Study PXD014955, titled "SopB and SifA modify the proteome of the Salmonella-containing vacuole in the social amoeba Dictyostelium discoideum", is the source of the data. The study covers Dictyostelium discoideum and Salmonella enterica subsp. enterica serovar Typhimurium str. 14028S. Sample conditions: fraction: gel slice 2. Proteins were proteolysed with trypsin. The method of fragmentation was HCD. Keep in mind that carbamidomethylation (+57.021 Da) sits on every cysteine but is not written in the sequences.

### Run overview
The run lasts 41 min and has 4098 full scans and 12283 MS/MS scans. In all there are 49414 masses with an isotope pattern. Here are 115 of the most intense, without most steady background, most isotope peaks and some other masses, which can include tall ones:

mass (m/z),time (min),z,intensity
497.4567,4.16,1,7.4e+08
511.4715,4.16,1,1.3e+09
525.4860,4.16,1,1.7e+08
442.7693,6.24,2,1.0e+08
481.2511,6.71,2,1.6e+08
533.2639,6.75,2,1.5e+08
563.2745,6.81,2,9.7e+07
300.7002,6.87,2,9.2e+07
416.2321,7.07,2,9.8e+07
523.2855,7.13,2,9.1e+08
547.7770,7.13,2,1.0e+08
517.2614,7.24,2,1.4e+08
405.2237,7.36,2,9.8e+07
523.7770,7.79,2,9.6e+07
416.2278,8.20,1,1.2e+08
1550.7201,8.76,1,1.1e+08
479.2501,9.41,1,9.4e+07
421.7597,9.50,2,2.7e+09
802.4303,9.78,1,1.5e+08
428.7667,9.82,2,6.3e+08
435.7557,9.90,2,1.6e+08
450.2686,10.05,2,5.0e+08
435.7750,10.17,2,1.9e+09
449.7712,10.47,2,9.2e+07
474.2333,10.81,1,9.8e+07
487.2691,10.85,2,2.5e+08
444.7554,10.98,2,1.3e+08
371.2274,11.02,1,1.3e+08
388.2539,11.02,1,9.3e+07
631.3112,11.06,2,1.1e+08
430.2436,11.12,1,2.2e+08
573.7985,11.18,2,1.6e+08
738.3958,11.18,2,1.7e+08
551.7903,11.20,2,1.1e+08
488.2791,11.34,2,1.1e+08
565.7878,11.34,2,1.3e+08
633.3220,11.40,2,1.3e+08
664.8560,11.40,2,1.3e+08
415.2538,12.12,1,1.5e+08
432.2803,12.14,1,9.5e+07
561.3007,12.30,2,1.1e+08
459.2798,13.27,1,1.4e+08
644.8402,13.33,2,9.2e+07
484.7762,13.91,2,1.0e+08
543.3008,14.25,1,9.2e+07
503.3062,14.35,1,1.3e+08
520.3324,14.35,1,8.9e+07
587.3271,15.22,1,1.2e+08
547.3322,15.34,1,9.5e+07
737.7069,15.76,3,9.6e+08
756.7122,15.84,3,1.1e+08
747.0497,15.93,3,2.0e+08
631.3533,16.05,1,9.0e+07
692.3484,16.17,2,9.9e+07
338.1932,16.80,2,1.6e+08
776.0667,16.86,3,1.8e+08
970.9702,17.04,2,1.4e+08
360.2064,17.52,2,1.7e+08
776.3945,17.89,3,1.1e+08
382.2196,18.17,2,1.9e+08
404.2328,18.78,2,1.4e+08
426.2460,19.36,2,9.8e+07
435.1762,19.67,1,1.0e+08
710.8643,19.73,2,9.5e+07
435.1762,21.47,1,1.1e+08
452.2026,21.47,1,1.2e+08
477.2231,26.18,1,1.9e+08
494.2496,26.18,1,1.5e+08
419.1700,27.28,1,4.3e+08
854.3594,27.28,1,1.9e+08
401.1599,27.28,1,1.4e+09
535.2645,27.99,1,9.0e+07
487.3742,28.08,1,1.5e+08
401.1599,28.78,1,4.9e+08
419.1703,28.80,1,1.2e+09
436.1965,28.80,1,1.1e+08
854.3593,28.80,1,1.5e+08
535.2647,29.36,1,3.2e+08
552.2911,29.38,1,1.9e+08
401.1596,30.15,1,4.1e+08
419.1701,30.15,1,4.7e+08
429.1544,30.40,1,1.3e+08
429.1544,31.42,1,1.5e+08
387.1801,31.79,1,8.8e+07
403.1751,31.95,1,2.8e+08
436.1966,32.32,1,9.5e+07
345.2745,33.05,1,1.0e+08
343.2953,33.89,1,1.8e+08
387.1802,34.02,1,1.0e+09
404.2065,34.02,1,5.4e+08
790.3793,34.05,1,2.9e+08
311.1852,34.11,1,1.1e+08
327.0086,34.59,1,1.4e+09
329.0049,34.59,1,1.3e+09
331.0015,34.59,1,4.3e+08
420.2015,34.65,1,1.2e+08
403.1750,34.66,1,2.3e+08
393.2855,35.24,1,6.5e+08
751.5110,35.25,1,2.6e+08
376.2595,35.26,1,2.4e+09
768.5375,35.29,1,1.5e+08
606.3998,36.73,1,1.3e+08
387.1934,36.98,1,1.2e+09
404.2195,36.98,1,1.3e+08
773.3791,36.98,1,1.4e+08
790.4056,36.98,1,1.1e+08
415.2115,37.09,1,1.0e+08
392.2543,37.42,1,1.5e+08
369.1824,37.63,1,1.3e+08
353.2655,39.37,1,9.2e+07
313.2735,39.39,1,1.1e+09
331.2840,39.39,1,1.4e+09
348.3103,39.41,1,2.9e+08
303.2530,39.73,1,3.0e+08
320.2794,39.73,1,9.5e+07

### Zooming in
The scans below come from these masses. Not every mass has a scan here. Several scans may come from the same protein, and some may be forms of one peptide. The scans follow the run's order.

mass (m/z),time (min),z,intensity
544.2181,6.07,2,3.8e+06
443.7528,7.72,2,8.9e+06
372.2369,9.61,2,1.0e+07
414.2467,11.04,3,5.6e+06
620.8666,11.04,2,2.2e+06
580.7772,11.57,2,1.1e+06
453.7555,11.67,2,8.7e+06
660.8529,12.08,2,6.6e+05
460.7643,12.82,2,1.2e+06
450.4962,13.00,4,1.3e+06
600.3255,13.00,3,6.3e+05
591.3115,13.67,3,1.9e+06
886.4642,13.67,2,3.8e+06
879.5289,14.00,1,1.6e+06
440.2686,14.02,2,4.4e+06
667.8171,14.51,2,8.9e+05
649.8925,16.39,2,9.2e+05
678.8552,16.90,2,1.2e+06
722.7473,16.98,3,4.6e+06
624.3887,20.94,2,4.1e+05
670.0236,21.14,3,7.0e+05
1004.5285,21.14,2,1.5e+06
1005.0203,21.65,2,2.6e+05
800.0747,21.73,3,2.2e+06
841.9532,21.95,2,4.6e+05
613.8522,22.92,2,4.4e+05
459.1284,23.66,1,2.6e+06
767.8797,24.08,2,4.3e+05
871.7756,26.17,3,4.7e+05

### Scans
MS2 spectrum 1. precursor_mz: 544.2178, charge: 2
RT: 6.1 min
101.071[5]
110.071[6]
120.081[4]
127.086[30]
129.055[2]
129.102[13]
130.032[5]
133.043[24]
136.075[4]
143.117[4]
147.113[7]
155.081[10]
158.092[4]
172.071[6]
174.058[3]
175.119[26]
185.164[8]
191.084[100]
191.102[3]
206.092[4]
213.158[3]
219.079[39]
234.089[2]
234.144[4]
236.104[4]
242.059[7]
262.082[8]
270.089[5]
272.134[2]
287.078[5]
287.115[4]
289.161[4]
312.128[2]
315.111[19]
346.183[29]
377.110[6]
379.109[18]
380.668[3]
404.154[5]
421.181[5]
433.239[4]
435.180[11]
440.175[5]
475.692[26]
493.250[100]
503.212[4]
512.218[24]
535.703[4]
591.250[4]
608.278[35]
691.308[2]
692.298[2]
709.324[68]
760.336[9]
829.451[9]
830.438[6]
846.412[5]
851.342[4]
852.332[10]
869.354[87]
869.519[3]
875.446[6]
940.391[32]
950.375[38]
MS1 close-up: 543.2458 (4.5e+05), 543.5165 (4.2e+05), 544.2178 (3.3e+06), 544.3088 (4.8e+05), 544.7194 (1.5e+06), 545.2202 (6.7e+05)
Fragment annotation:
120.081 imm F
133.043 imm C(cam)
155.081 b2-CH4SO
158.092 y1-NH3
172.071 int GN
175.119 y1
191.084 a2
219.079 b2
234.089 int CT-CO
262.082 int CT
272.134 y2-NH3
289.161 y2
315.111 b3-CH4SO
346.183 y3
377.110 int CTD
379.109 b3
435.180 y7++
493.250 y4
512.218 precursor-CH4SO++
535.703 precursor-NH3++
591.250 y5-NH3
608.278 y5
691.308 y6-H2O
692.298 y6-NH3
709.324 y6
851.342 y7-H2O
852.332 y7-NH3
869.354 y7
940.391 y8
Top hit: M[Oxidation]ACTDFGNR
Conf.: 0.99
From: Uncharacterized protein (DDB_G0273247, Q557C7)

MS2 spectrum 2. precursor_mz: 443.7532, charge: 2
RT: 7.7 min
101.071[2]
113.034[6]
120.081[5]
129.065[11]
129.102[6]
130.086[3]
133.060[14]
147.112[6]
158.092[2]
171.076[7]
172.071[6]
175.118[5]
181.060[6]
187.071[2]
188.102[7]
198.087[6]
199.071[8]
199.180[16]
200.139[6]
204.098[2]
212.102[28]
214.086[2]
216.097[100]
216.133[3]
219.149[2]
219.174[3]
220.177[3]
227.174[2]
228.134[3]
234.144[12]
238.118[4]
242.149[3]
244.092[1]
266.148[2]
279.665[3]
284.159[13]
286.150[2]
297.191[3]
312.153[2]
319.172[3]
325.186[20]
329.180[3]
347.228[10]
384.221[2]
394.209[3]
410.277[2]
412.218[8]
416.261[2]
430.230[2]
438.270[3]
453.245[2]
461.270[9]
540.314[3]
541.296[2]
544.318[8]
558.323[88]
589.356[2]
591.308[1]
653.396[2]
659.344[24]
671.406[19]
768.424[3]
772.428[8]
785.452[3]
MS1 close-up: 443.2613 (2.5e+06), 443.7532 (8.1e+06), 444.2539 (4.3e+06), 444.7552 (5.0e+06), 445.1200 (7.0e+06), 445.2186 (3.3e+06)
Fragment annotation:
129.102 y1-H2O
130.086 y1-NH3
147.112 y1
188.102 a2
198.087 b2-H2O
199.071 b2-NH3
200.139 int NI-CO
212.102 int PN
216.097 b2
216.133 y2-H2O
228.134 int NI
234.144 y2
279.665 y5++
312.153 b3-NH3
325.186 int NIP
329.180 b3
347.228 y3
384.221 y7-H2O++
412.218 int PNIS
438.270 int IPNI
461.270 y4
540.314 y5-H2O
541.296 y5-NH3
558.323 y5
653.396 y6-H2O
671.406 y6
768.424 y7-NH3
785.452 y7
Top hit: TNIPNISK
Conf.: 0.99
From: Uncharacterized protein (DDB_G0273247, Q557C7)

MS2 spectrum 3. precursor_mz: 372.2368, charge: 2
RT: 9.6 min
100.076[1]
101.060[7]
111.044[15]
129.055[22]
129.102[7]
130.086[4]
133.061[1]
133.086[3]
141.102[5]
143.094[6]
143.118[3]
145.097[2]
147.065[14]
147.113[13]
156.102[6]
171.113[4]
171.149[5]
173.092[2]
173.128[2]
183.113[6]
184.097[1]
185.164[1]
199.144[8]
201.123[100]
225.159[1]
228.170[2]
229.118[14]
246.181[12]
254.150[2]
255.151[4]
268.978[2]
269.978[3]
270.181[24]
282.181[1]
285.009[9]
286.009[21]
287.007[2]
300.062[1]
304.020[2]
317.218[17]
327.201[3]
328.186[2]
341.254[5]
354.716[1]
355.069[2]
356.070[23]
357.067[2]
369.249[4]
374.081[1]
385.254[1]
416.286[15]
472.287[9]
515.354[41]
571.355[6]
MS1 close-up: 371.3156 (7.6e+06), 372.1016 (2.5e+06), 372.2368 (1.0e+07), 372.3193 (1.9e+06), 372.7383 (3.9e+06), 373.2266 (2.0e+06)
Fragment annotation:
129.102 y1-H2O
130.086 y1-NH3
143.118 int VA-CO
147.113 y1
171.113 int VA
171.149 int VV-CO
199.144 int VV
201.123 a2
228.170 y2-H2O
229.118 b2
246.181 y2
270.181 int VVA
317.218 y3
328.186 b3
369.249 int VVAV
416.286 y4
515.354 y5
Top hit: DIVVAVK
Conf.: 0.98
From: Uncharacterized protein (DDB_G0273247, Q557C7)

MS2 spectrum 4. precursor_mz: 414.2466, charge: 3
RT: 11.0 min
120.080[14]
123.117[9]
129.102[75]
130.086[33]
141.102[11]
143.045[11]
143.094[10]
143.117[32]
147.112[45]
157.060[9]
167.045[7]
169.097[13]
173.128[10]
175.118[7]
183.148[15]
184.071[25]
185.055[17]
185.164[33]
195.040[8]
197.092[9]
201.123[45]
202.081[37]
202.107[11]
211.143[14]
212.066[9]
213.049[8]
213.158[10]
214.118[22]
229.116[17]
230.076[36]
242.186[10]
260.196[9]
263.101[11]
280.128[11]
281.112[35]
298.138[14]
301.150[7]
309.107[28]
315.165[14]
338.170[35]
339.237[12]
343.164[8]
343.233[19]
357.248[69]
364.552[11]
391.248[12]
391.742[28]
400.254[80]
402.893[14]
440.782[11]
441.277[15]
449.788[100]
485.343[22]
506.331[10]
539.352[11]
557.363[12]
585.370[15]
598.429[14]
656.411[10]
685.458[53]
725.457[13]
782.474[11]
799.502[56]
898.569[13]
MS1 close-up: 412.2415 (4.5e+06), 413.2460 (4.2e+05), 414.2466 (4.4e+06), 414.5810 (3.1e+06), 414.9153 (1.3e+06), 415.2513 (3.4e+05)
Fragment annotation:
129.102 y1-H2O
130.086 y1-NH3
147.112 y1
173.128 int SL-CO
183.148 int PI-CO
185.164 int IV-CO
201.123 int SL
202.081 a2
211.143 int PI
212.066 b2-H2O
213.049 b2-NH3
213.158 int IV
214.118 int VN
229.116 int DI
230.076 b2
242.186 y2-H2O
260.196 y2
301.150 int VNS
315.165 a3
339.237 y3-H2O
343.164 b3
343.233 y6++
357.248 y3
391.248 y7-H2O++
391.742 y7-NH3++
400.254 y7++
440.782 y8-H2O++
441.277 y8-NH3++
449.788 y8++
485.343 y4
506.331 y9++
598.429 y5
685.458 y6
782.474 y7-NH3
799.502 y7
898.569 y8
Top hit: NDIVNSLKPIK
Conf.: 0.99
From: Uncharacterized protein (DDB_G0273247, Q557C7)

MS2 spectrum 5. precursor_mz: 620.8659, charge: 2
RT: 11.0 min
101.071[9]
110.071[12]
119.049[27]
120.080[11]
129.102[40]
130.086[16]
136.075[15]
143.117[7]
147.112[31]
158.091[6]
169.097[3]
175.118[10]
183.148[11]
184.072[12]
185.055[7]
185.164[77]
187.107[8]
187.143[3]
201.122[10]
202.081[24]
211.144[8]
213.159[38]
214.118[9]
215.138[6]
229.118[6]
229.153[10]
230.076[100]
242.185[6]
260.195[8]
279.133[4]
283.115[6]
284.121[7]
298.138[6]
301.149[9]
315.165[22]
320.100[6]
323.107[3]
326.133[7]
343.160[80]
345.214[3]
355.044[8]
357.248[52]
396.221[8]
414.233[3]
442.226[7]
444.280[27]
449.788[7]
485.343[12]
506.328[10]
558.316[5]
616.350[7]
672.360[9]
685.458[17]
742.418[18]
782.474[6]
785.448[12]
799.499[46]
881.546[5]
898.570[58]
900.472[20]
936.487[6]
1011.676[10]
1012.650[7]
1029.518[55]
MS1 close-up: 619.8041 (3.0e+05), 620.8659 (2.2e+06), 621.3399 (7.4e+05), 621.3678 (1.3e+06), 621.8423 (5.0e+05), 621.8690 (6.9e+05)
The same neutral mass as scan 4, at another charge and at about the same time. Shared peaks include that scan's y2, y3, y4, y6, y7, y8, y8++ and y9++.
Fragment annotation:
129.102 y1-H2O
130.086 y1-NH3
147.112 y1
183.148 int PI-CO
201.122 int SL
202.081 a2
211.144 int PI
214.118 int VN
229.118 int DI
230.076 b2
242.185 y2-H2O
260.195 y2
301.149 int VNS
315.165 a3
326.133 b3-NH3
343.160 b3
357.248 y3
414.233 a4
442.226 b4
449.788 y8++
485.343 y4
506.328 y9++
685.458 y6
782.474 y7-NH3
799.499 y7
881.546 y8-NH3
898.570 y8
Top hit: NDIVNSLKPIK
Conf.: 0.99
From: Uncharacterized protein (DDB_G0273247, Q557C7)
Further peaks fit a co-eluting peptide: VIEDLNNPSLK, 2+, precursor 621.34. Ions: b2 213.159, y4 444.280, y6 672.360, y7 785.448, y8 900.472, y9 1029.518

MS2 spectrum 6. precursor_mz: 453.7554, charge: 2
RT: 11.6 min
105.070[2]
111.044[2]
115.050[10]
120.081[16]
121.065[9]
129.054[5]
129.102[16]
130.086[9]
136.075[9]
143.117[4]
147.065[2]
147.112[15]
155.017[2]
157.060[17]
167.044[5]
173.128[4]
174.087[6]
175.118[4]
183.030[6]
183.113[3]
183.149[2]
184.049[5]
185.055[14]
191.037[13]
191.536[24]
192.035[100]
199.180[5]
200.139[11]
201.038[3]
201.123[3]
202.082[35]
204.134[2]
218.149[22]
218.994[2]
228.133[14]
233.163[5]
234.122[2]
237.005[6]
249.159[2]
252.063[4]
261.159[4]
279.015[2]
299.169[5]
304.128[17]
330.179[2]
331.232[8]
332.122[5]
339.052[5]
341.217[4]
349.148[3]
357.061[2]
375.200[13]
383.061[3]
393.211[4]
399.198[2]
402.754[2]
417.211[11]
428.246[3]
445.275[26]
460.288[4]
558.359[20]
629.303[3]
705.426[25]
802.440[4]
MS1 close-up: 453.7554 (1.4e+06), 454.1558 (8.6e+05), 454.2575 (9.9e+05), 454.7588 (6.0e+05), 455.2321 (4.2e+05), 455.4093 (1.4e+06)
Fragment annotation:
120.081 imm F
129.102 y1-H2O
130.086 y1-NH3
147.112 y1
174.087 a2
185.055 b2-NH3
200.139 y2-H2O
201.123 y2-NH3
202.082 b2
218.149 y2
299.169 int NIA
331.232 y3
332.122 b3-NH3
341.217 int LNI
349.148 b3
375.200 int NFL
428.246 y4-NH3
445.275 y4
558.359 y5
705.426 y6
802.440 y7-NH3
Top hit: SNFLNIAK
Conf.: 0.99
From: Uncharacterized protein (DDB_G0273247, Q557C7)

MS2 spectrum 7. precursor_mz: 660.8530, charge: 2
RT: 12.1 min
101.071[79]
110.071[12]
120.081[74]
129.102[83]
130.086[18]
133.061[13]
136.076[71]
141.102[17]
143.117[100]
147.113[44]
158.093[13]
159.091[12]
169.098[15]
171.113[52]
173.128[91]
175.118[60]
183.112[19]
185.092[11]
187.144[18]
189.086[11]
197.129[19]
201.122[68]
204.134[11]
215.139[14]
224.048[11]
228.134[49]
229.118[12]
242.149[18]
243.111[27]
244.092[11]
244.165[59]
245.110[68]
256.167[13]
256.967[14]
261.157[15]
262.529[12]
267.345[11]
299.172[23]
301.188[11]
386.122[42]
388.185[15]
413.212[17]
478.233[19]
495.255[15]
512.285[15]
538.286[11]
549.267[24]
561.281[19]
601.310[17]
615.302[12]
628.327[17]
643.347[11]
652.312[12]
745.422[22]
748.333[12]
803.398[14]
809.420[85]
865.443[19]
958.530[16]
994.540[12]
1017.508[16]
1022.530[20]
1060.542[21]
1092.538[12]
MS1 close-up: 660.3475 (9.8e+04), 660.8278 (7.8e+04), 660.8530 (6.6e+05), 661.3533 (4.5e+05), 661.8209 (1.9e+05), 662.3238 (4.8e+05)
Fragment annotation:
101.071 imm Q
120.081 imm F
129.102 y1-H2O
130.086 y1-NH3
143.117 a2
147.113 y1
171.113 b2
244.165 y2
299.172 b3
413.212 b4
478.233 y4
495.255 b5-NH3
512.285 b5
549.267 y5
745.422 y7-CH4SO
809.420 y7
958.530 y9-CH4SO
1022.530 y9
Top hit: AVQNVFLASM[Oxidation]PK
Conf.: 0.99
From: Uncharacterized protein (DDB_G0275305, Q553W1)

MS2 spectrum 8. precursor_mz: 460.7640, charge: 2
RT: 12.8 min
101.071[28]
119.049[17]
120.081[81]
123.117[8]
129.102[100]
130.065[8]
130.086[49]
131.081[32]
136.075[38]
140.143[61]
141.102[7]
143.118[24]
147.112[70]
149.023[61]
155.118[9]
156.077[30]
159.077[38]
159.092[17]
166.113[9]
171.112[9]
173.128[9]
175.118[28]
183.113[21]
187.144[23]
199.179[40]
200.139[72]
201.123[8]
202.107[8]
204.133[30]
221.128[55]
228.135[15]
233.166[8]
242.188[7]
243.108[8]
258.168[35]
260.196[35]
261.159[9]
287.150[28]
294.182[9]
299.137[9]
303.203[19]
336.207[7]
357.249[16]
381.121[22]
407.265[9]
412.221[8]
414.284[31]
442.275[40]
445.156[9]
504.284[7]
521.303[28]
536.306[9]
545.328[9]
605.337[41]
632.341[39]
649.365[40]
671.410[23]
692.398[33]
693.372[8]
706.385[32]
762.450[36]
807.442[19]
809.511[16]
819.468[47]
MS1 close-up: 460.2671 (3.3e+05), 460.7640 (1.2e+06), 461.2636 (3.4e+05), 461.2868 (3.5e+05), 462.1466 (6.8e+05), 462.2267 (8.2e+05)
Fragment annotation:
101.071 imm Q
120.081 imm F
129.102 y1-H2O
130.086 y1-NH3
131.081 a2
147.112 y1
159.077 b2
242.188 y2-H2O
260.196 y2
261.159 y4++
407.265 y3
504.284 y4-NH3
521.303 y4
632.341 y5-NH3
649.365 y5
762.450 y6
819.468 y7
Top hit: TGLQNFLK
Conf.: 0.99
From: Uncharacterized protein (DDB_G0275305, Q553W1)

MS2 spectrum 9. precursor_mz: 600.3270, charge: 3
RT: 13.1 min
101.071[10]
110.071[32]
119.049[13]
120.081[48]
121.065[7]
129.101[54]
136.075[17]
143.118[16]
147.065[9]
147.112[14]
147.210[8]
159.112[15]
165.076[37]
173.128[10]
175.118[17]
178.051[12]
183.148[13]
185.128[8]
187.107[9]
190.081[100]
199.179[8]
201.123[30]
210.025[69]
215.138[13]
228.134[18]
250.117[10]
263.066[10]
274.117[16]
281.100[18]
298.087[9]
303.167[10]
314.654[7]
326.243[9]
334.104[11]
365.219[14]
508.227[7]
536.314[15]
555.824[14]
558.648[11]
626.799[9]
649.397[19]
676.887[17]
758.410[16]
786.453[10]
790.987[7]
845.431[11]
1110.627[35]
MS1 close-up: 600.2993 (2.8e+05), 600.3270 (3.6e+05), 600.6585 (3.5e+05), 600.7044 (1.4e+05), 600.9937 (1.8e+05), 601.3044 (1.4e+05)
Fragment annotation:
110.071 imm H
120.081 imm F
175.118 y1
263.066 b2
334.104 b3
536.314 y4
555.824 y9++
649.397 y5
676.887 y11++
786.453 y6
1110.627 y9
Top hit: M[Oxidation]DAINKPNIHLFITR
Conf.: 0.99
From: Uncharacterized protein (DDB_G0273247, Q557C7)

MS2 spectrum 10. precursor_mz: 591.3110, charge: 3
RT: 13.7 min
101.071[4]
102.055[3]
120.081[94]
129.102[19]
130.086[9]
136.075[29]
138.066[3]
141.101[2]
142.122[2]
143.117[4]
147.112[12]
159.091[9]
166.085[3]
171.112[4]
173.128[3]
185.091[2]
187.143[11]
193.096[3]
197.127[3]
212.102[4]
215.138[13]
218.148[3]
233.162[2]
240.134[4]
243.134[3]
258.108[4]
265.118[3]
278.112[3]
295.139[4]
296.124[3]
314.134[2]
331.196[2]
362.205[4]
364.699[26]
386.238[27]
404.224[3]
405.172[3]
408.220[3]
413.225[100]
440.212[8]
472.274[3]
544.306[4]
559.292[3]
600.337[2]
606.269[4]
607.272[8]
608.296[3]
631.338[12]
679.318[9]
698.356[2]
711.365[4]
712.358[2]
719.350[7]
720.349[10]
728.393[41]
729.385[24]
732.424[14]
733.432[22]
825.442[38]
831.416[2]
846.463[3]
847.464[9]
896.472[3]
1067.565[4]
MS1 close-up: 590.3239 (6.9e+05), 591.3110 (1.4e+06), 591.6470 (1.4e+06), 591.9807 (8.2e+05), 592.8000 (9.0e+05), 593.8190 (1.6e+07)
Fragment annotation:
101.071 imm Q
102.055 imm E
120.081 imm F
129.102 y1-H2O
130.086 y1-NH3
143.117 int GL-CO
147.112 y1
171.112 int GL
185.091 int PS
187.143 a2
197.127 b2-H2O
215.138 b2
218.148 y2
240.134 int APA
258.108 int QE
364.699 y8++
386.238 y4
404.224 y9-H2O++
405.172 int QEF
413.225 y9++
440.212 int PPSSA
472.274 b5
544.306 y6
600.337 b6
631.338 y7
711.365 b7-H2O
728.393 y8
825.442 y9
896.472 y10
Top hit: ITSGLQEFAPPSSAPAAK
Conf.: 0.99
From: Uncharacterized protein (DDB_G0273247, Q557C7)

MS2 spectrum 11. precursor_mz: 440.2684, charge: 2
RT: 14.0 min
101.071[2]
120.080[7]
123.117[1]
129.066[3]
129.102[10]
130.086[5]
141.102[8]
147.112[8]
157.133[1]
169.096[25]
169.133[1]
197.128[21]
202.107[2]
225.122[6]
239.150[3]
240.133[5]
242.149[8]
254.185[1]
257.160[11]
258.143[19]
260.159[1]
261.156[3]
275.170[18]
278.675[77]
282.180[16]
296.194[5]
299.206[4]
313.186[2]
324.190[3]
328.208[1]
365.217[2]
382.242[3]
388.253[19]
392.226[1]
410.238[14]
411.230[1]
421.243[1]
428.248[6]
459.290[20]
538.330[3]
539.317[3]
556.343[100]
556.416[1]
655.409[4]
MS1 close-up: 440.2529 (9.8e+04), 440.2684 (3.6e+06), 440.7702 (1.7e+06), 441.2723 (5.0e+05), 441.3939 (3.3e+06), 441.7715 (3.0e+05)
Fragment annotation:
101.071 imm Q
129.102 y1-H2O
130.086 y1-NH3
141.102 int PA-CO
147.112 y1
169.096 int PA
197.128 a2
225.122 b2
242.149 int IQ
257.160 y2-H2O
258.143 y2-NH3
275.170 y2
278.675 y5++
282.180 int PAI
296.194 a3
313.186 int AIQ
324.190 b3
328.208 y6++
388.253 y3
410.238 int PAIQ
421.243 b4
459.290 y4
539.317 y5-NH3
556.343 y5
655.409 y6
Top hit: [Gln->pyro-Glu]-QIVPAIQK
Conf.: 0.99
From: Uncharacterized protein (DDB_G0273247, Q557C7)

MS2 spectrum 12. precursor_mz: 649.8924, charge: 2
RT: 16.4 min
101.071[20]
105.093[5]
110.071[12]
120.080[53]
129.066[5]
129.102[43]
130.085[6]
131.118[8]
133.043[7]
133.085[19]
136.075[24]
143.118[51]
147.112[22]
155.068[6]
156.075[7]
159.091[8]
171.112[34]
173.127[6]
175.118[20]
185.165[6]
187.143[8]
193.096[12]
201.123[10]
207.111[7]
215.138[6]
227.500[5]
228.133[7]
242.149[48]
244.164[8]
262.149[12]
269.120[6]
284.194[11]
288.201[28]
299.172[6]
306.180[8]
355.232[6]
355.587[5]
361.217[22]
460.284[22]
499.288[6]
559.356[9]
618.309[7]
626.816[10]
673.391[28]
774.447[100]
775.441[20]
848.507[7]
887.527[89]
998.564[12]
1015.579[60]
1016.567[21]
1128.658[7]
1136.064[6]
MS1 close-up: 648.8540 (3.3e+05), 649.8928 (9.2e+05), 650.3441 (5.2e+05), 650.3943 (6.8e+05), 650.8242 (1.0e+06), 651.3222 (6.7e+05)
Fragment annotation:
101.071 imm Q
143.118 a2
171.112 b2
175.118 y1
187.143 int LT-CO
215.138 int LT
242.149 int IQ
262.149 y2
284.194 b3
355.232 int IIQ
361.217 y3
460.284 y4
499.288 y9-H2O++
559.356 y5
673.391 y6
774.447 y7
887.527 y8
998.564 y9-NH3
1015.579 y9
1128.658 y10
Top hit: GIIQLTNVVVSR
Conf.: 0.99
From: RhoGEF domain-containing protein (xacC, Q54ND2)

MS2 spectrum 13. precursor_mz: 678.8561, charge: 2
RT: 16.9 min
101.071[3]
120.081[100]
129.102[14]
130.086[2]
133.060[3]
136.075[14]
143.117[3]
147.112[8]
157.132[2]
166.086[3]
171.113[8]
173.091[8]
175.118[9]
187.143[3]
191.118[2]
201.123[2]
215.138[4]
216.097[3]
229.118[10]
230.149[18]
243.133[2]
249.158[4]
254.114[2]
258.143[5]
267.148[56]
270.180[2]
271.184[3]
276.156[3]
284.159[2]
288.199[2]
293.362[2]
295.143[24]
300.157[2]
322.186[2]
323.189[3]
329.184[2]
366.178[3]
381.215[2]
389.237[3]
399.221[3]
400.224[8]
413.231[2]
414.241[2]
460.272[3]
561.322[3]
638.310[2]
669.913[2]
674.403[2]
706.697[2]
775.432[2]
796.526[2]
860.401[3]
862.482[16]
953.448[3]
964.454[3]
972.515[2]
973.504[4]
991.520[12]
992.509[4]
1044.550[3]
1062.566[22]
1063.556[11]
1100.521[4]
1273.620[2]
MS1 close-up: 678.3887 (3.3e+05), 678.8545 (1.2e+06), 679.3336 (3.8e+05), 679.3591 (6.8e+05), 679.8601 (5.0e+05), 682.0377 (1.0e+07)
Fragment annotation:
120.081 imm F
129.102 y1-H2O
130.086 y1-NH3
147.112 y1
173.091 int TA
187.143 int TL-CO
215.138 int TL
243.133 int LE
258.143 y2-H2O
267.148 a2
276.156 y2
295.143 b2
366.178 b3
389.237 y3
460.272 y4
561.322 y5
674.403 y6
862.482 y8
973.504 y9-H2O
991.520 y9
1044.550 y10-H2O
1062.566 y10
1063.556 b10-H2O
Top hit: FFAESTLTALEK
Conf.: 0.99
From: Uncharacterized protein (DDB_G0275305, Q553W1)

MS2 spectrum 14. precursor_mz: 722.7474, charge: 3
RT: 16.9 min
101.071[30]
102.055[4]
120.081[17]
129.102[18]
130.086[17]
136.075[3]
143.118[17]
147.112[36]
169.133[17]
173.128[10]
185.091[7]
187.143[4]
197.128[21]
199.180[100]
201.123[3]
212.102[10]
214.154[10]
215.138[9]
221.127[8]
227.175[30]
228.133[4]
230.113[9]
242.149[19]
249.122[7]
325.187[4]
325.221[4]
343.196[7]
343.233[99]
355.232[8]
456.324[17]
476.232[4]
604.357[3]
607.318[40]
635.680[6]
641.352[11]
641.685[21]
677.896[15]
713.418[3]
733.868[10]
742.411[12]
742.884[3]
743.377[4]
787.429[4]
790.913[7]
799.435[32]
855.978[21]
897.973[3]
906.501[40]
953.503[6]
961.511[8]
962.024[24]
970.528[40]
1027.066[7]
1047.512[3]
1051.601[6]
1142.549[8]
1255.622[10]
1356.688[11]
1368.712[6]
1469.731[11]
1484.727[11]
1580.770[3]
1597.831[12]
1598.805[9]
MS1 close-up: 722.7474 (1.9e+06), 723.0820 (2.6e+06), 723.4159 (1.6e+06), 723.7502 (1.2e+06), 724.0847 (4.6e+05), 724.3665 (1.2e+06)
Fragment annotation:
101.071 imm Q
102.055 imm E
120.081 imm F
129.102 y1-H2O
130.086 y1-NH3
147.112 y1
169.133 int PV-CO
187.143 int TL-CO
197.128 int PV
199.180 a2
212.102 int QT-H2O
214.154 int IQ-CO
215.138 int TL
227.175 b2
228.133 int LN
230.113 int QT
242.149 int IQ
325.187 int IQT-H2O
325.221 y3-H2O
343.196 int IQT
343.233 y3
355.232 b3
456.324 y4
604.357 y11++
677.896 y12++
713.418 y7
742.411 y13++
790.913 y14-NH3++
799.435 y14++
906.501 y16++
961.511 y17-H2O++
962.024 y17-NH3++
970.528 y17++
1027.066 y18++
1051.601 y10
Top hit: IIQTLNEFRPLQGAEIPVK
Conf.: 0.99
From: Uncharacterized protein (DDB_G0273247, Q557C7)

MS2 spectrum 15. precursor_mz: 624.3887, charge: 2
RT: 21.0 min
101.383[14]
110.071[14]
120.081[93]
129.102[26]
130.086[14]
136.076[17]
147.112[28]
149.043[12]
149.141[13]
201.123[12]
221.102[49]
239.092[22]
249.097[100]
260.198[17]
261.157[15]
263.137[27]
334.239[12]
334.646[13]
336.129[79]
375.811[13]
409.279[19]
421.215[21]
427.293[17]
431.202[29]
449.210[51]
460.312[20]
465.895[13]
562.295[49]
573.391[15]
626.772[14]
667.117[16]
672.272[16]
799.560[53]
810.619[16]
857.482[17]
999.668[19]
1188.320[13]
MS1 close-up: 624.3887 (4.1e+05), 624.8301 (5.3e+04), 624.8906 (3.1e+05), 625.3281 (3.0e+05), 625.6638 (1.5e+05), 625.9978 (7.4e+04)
Fragment annotation:
110.071 imm H
129.102 y1-H2O
130.086 y1-NH3
147.112 y1
201.123 int SI
221.102 a2
249.097 b2
260.198 y2
336.129 b3
421.215 a4
431.202 b4-H2O
449.210 b4
460.312 y4
562.295 b5
573.391 y5
799.560 y7
857.482 b8-H2O
999.668 y9
Top hit: [Gln->pyro-Glu]-QHSILLLSLIK
Conf.: 0.99
From: Uncharacterized protein (DDB_G0275305, Q553W1)

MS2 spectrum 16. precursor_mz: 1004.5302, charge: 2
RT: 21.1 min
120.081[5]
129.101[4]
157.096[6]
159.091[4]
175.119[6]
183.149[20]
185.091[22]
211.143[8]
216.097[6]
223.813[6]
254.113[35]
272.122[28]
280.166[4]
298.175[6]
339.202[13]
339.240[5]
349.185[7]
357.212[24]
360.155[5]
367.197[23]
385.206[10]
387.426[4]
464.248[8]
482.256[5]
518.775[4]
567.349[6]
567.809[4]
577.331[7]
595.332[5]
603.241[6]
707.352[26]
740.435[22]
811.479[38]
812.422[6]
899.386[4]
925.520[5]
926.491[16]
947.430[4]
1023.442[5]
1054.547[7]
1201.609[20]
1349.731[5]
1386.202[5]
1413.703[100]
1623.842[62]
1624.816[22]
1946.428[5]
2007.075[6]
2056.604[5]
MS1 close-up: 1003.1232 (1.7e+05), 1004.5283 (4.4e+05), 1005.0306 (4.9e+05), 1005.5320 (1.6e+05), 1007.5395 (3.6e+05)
Fragment annotation:
120.081 imm F
157.096 a2
175.119 y1
183.149 int LP-CO
185.091 b2
211.143 int LP
254.113 b3-H2O
272.122 b3
280.166 int PSL-H2O
298.175 int PSL
357.212 a4
360.155 int PDF
367.197 b4-H2O
385.206 b4
464.248 b5-H2O
482.256 b5
518.775 y9-H2O++
567.349 a6
577.331 b6-H2O
595.332 b6
603.241 int PDFQD
707.352 y12++
740.435 y6
811.479 y7
812.422 y14++
926.491 y8
1054.547 y9
1201.609 y10
1413.703 y12
1623.842 y14
Top hit: SPSLPIPDFQDAPQNLLR
Conf.: 0.99
From: Uncharacterized protein (DDB_G0273247, Q557C7)

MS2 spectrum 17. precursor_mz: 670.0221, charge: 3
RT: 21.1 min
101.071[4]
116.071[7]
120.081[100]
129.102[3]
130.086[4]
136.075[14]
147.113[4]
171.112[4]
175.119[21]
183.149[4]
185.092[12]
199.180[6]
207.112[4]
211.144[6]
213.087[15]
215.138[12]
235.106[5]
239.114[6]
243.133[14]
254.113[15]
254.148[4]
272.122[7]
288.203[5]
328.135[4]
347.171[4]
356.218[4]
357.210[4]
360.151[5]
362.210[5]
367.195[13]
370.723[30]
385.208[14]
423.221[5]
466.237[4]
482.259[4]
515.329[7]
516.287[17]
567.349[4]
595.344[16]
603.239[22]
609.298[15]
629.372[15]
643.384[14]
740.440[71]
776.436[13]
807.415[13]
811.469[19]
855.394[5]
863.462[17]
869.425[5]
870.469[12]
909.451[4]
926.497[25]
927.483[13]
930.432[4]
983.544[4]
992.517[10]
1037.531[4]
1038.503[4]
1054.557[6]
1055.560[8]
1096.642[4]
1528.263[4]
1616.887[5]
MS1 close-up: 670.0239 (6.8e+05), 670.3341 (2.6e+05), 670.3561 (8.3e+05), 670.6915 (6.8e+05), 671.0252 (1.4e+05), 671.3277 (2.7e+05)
The same neutral mass as scan 16, at another charge and at about the same time. The peaks in common include that scan's b4, b5, b6, y1, y6, y7, y8 and y9.
Fragment annotation:
101.071 imm Q
120.081 imm F
175.119 y1
183.149 int LP-CO
185.092 b2
211.144 int LP
213.087 int PD
254.113 b3-H2O
272.122 b3
288.203 y2
357.210 a4
360.151 int PDF
362.210 y6-NH3++
367.195 b4-H2O
370.723 y6++
385.208 b4
423.221 int PIPD
482.259 b5
515.329 y4
567.349 a6
595.344 b6
603.239 int PDFQD
643.384 y5
740.440 y6
807.415 b8
811.469 y7
926.497 y8
1037.531 y9-NH3
1054.557 y9
1055.560 y9 13C
Top hit: SPSLPIPDFQDAPQNLLR
Conf.: 0.99
From: Uncharacterized protein (DDB_G0273247, Q557C7)

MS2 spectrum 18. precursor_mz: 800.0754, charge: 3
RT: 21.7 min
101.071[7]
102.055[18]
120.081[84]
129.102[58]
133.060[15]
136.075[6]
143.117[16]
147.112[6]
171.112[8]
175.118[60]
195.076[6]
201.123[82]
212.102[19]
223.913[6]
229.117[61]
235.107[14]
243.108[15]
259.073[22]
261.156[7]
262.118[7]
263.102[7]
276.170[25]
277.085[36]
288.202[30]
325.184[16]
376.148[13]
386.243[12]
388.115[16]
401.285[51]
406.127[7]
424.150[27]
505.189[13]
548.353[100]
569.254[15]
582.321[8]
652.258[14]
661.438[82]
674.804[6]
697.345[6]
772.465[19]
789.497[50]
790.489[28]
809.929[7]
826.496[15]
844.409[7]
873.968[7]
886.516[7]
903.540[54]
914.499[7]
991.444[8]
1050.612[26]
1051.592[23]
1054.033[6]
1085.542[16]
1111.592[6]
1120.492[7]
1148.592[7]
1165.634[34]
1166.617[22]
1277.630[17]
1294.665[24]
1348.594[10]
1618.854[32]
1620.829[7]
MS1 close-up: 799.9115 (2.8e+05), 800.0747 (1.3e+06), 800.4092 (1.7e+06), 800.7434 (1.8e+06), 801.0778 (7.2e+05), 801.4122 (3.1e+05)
Fragment annotation:
101.071 imm Q
102.055 imm E
120.081 imm F
175.118 y1
201.123 a2
212.102 int PN
229.117 b2
235.107 int DF-CO
243.108 int NQ
259.073 int EM[Oxidation]-H2O
261.156 int LF
262.118 int FN
263.102 int DF
276.170 int FK
277.085 int EM[Oxidation]
288.202 y2
325.184 int PNI
376.148 b3
388.115 int EM[Oxidation]E-H2O
401.285 y3
406.127 int EM[Oxidation]E
424.150 int M[Oxidation]EF
505.189 b4
548.353 y4
569.254 int PNIED
652.258 b5
661.438 y5
674.804 b11++
772.465 y6-NH3
789.497 y6
809.929 y13++
873.968 y14++
886.516 y7-NH3
903.540 y7
991.444 b8
1050.612 y8
1085.542 y17++
1148.592 y9-NH3
1165.634 y9
1277.630 y10-NH3
1294.665 y10
1348.594 b11
1618.854 y13
Top hit: VEM[Oxidation]EFKPNIEDFNQLFLIR
Conf.: 0.99
From: Uncharacterized protein (DDB_G0273247, Q557C7)

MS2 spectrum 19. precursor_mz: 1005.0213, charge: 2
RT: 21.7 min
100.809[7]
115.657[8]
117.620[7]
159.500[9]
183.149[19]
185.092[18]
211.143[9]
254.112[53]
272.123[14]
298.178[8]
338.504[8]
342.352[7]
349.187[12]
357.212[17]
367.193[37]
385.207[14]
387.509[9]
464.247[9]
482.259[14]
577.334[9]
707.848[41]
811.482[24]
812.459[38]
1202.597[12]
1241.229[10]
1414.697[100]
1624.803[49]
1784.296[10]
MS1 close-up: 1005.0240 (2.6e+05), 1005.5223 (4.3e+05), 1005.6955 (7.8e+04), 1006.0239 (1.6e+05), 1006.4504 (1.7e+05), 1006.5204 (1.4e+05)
Fragment annotation:
183.149 int LP-CO
185.092 b2
211.143 int LP
254.112 b3-H2O
272.123 b3
357.212 a4
367.193 b4-H2O
385.207 b4
464.247 b5-H2O
482.259 b5
577.334 b6-H2O
707.848 y12++
812.459 y7
1414.697 y12
Top hit: SPSLPIPDFQDAPQ[Deamidated]NLLR
Conf.: 0.35
Runners-up: SPSLPIPDFQ[Deamidated]DAPQNLLR (confidence 0.25); SPSLPIPDFQDAPQN[Deamidated]LLR (confidence 0.25)
Same sequence; the site is what is uncertain.
From: Uncharacterized protein (DDB_G0273247, Q557C7)

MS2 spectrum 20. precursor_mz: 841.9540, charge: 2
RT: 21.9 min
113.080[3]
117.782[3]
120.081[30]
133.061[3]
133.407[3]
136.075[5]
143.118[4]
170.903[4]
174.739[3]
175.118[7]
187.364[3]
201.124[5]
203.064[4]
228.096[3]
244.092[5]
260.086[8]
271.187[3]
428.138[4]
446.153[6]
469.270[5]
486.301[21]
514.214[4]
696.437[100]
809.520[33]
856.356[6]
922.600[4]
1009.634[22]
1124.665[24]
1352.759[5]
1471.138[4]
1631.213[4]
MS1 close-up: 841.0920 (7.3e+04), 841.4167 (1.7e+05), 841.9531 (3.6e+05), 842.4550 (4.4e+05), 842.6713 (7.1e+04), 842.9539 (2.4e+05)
Fragment annotation:
175.118 y1
201.124 int SL
203.064 b2
244.092 int DGA
260.086 b3
428.138 b5-H2O
446.153 b5
469.270 y4-NH3
486.301 y4
696.437 y6
809.520 y7
856.356 b9-H2O
922.600 y8
1009.634 y9
1124.665 y10
1352.759 y12
Top hit: SDGADLDSLIPLPLTR
Conf.: 0.99
From: RhoGEF domain-containing protein (xacC, Q54ND2)

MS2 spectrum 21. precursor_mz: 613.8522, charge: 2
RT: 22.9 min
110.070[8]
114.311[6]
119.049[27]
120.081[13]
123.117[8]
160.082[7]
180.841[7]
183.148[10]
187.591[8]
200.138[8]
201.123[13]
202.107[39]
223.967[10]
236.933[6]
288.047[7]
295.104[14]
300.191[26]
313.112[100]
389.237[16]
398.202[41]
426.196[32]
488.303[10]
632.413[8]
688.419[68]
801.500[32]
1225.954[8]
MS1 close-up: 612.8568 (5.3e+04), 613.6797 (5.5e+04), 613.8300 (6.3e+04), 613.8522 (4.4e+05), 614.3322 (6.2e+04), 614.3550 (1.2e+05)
Fragment annotation:
201.123 int IS
295.104 b3-H2O
300.191 int SIV
313.112 b3
389.237 y3
398.202 a4
426.196 b4
488.303 y4
688.419 y6
801.500 y7
Top hit: [Gln->pyro-Glu]-QSNLISIVLEK
Conf.: 0.99
From: Uncharacterized protein (DDB_G0275305, Q553W1)

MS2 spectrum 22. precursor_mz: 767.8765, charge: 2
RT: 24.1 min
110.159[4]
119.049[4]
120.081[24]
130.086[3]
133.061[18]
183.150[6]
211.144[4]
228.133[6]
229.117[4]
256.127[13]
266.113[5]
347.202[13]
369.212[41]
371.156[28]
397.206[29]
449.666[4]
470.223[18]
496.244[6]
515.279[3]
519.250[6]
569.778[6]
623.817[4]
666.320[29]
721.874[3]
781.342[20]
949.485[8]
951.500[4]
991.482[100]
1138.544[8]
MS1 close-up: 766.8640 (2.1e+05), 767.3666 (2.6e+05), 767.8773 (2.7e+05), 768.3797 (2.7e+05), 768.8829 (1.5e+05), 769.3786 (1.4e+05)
Fragment annotation:
120.081 imm F
183.150 int PI-CO
211.144 int PI
229.117 int ID
256.127 a3
266.113 b3-H2O
347.202 y3
369.212 a4
397.206 b4
496.244 y9++
519.250 y5
569.778 y10++
666.320 y6
781.342 y7
991.482 y9
1138.544 y10
Top hit: [Gln->pyro-Glu]-QTALFPIDFGDATR
Conf.: 0.90
From: RhoGEF domain-containing protein (xacC, Q54ND2)

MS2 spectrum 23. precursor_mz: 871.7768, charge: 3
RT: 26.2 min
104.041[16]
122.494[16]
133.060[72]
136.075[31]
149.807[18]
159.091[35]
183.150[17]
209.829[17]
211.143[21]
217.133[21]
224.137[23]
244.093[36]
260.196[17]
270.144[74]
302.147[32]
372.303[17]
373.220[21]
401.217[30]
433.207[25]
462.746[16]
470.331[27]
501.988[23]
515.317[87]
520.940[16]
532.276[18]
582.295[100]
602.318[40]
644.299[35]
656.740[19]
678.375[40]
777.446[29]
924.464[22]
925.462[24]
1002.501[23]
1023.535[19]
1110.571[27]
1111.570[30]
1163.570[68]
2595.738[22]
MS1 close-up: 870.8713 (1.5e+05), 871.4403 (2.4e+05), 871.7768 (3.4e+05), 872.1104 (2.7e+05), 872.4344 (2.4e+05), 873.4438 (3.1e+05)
Fragment annotation:
136.075 imm Y
159.091 imm W
244.093 b2
260.196 y2
302.147 int PFG
401.217 int PFGV
433.207 int SVM[Oxidation]V
462.746 y8++
515.317 y5
582.295 y11-H2O++
602.318 int PIYID
644.299 b6
678.375 y6
777.446 y7
924.464 y8
925.462 y8 13C
1023.535 y9
1110.571 y10
1111.570 y10 13C
Top hit: DQPFGVPIYIDWASVM[Oxidation]VYPSAIK at M+1
Conf.: 0.90
From: Uncharacterized protein (DDB_G0273247, Q557C7)

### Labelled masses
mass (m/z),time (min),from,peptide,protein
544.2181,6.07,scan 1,M[Oxidation]ACTDFGNR,Uncharacterized protein (Q557C7)
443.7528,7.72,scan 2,TNIPNISK,Uncharacterized protein (Q557C7)
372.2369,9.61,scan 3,DIVVAVK,Uncharacterized protein (Q557C7)
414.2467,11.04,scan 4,NDIVNSLKPIK,Uncharacterized protein (Q557C7)
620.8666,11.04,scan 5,NDIVNSLKPIK,Uncharacterized protein (Q557C7)
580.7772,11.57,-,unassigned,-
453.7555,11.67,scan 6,SNFLNIAK,Uncharacterized protein (Q557C7)
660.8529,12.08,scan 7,AVQNVFLASM[Oxidation]PK,Uncharacterized protein (Q553W1)
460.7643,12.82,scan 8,TGLQNFLK,Uncharacterized protein (Q553W1)
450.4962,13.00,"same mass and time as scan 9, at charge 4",M[Oxidation]DAINKPNIHLFITR,Uncharacterized protein (Q557C7)
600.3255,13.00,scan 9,M[Oxidation]DAINKPNIHLFITR,Uncharacterized protein (Q557C7)
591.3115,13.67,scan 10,ITSGLQEFAPPSSAPAAK,Uncharacterized protein (Q557C7)
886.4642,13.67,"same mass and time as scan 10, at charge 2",ITSGLQEFAPPSSAPAAK,Uncharacterized protein (Q557C7)
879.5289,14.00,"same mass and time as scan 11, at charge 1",[Gln->pyro-Glu]-QIVPAIQK,Uncharacterized protein (Q557C7)
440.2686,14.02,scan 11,[Gln->pyro-Glu]-QIVPAIQK,Uncharacterized protein (Q557C7)
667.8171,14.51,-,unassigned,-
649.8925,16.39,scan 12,GIIQLTNVVVSR,xacC
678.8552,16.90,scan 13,FFAESTLTALEK,Uncharacterized protein (Q553W1)
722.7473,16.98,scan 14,IIQTLNEFRPLQGAEIPVK,Uncharacterized protein (Q557C7)
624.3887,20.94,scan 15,[Gln->pyro-Glu]-QHSILLLSLIK,Uncharacterized protein (Q553W1)
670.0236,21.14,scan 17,SPSLPIPDFQDAPQNLLR,Uncharacterized protein (Q557C7)
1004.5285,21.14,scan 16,SPSLPIPDFQDAPQNLLR,Uncharacterized protein (Q557C7)
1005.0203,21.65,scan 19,SPSLPIPDFQDAPQ[Deamidated]NLLR (site uncertain),Uncharacterized protein (Q557C7)
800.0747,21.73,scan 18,VEM[Oxidation]EFKPNIEDFNQLFLIR,Uncharacterized protein (Q557C7)
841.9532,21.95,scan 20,SDGADLDSLIPLPLTR,xacC
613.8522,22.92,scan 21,[Gln->pyro-Glu]-QSNLISIVLEK,Uncharacterized protein (Q553W1)
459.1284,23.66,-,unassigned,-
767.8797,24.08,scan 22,[Gln->pyro-Glu]-QTALFPIDFGDATR,xacC
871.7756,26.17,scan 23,DQPFGVPIYIDWASVM[Oxidation]VYPSAIK at M+1,Uncharacterized protein (Q557C7)

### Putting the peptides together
- Scans 1, 2, 3, 4, 5, 6, 9, 10, 11, 14, 16, 17, 18, 19 and 23: 12 peptides of Uncharacterized protein (DDB_G0273247, Q557C7). These scans cover residues 2-19, 70-77, 86-100, 144-162, 234-244, 282-297, 356-373, 455-473, 489-511 and 529-544 of its 1560 residues.
- Scans 7, 8, 13, 15 and 21: 5 peptides of Uncharacterized protein (DDB_G0275305, Q553W1). These scans cover residues 690-700, 1083-1094, 1321-1328, 1394-1404 and 1938-1949 of its 2868 residues.
- Scans 12, 20 and 22: 3 peptides of RhoGEF domain-containing protein (xacC, Q54ND2). These scans cover residues 733-748, 866-879 and 1321-1332 of its 1377 residues.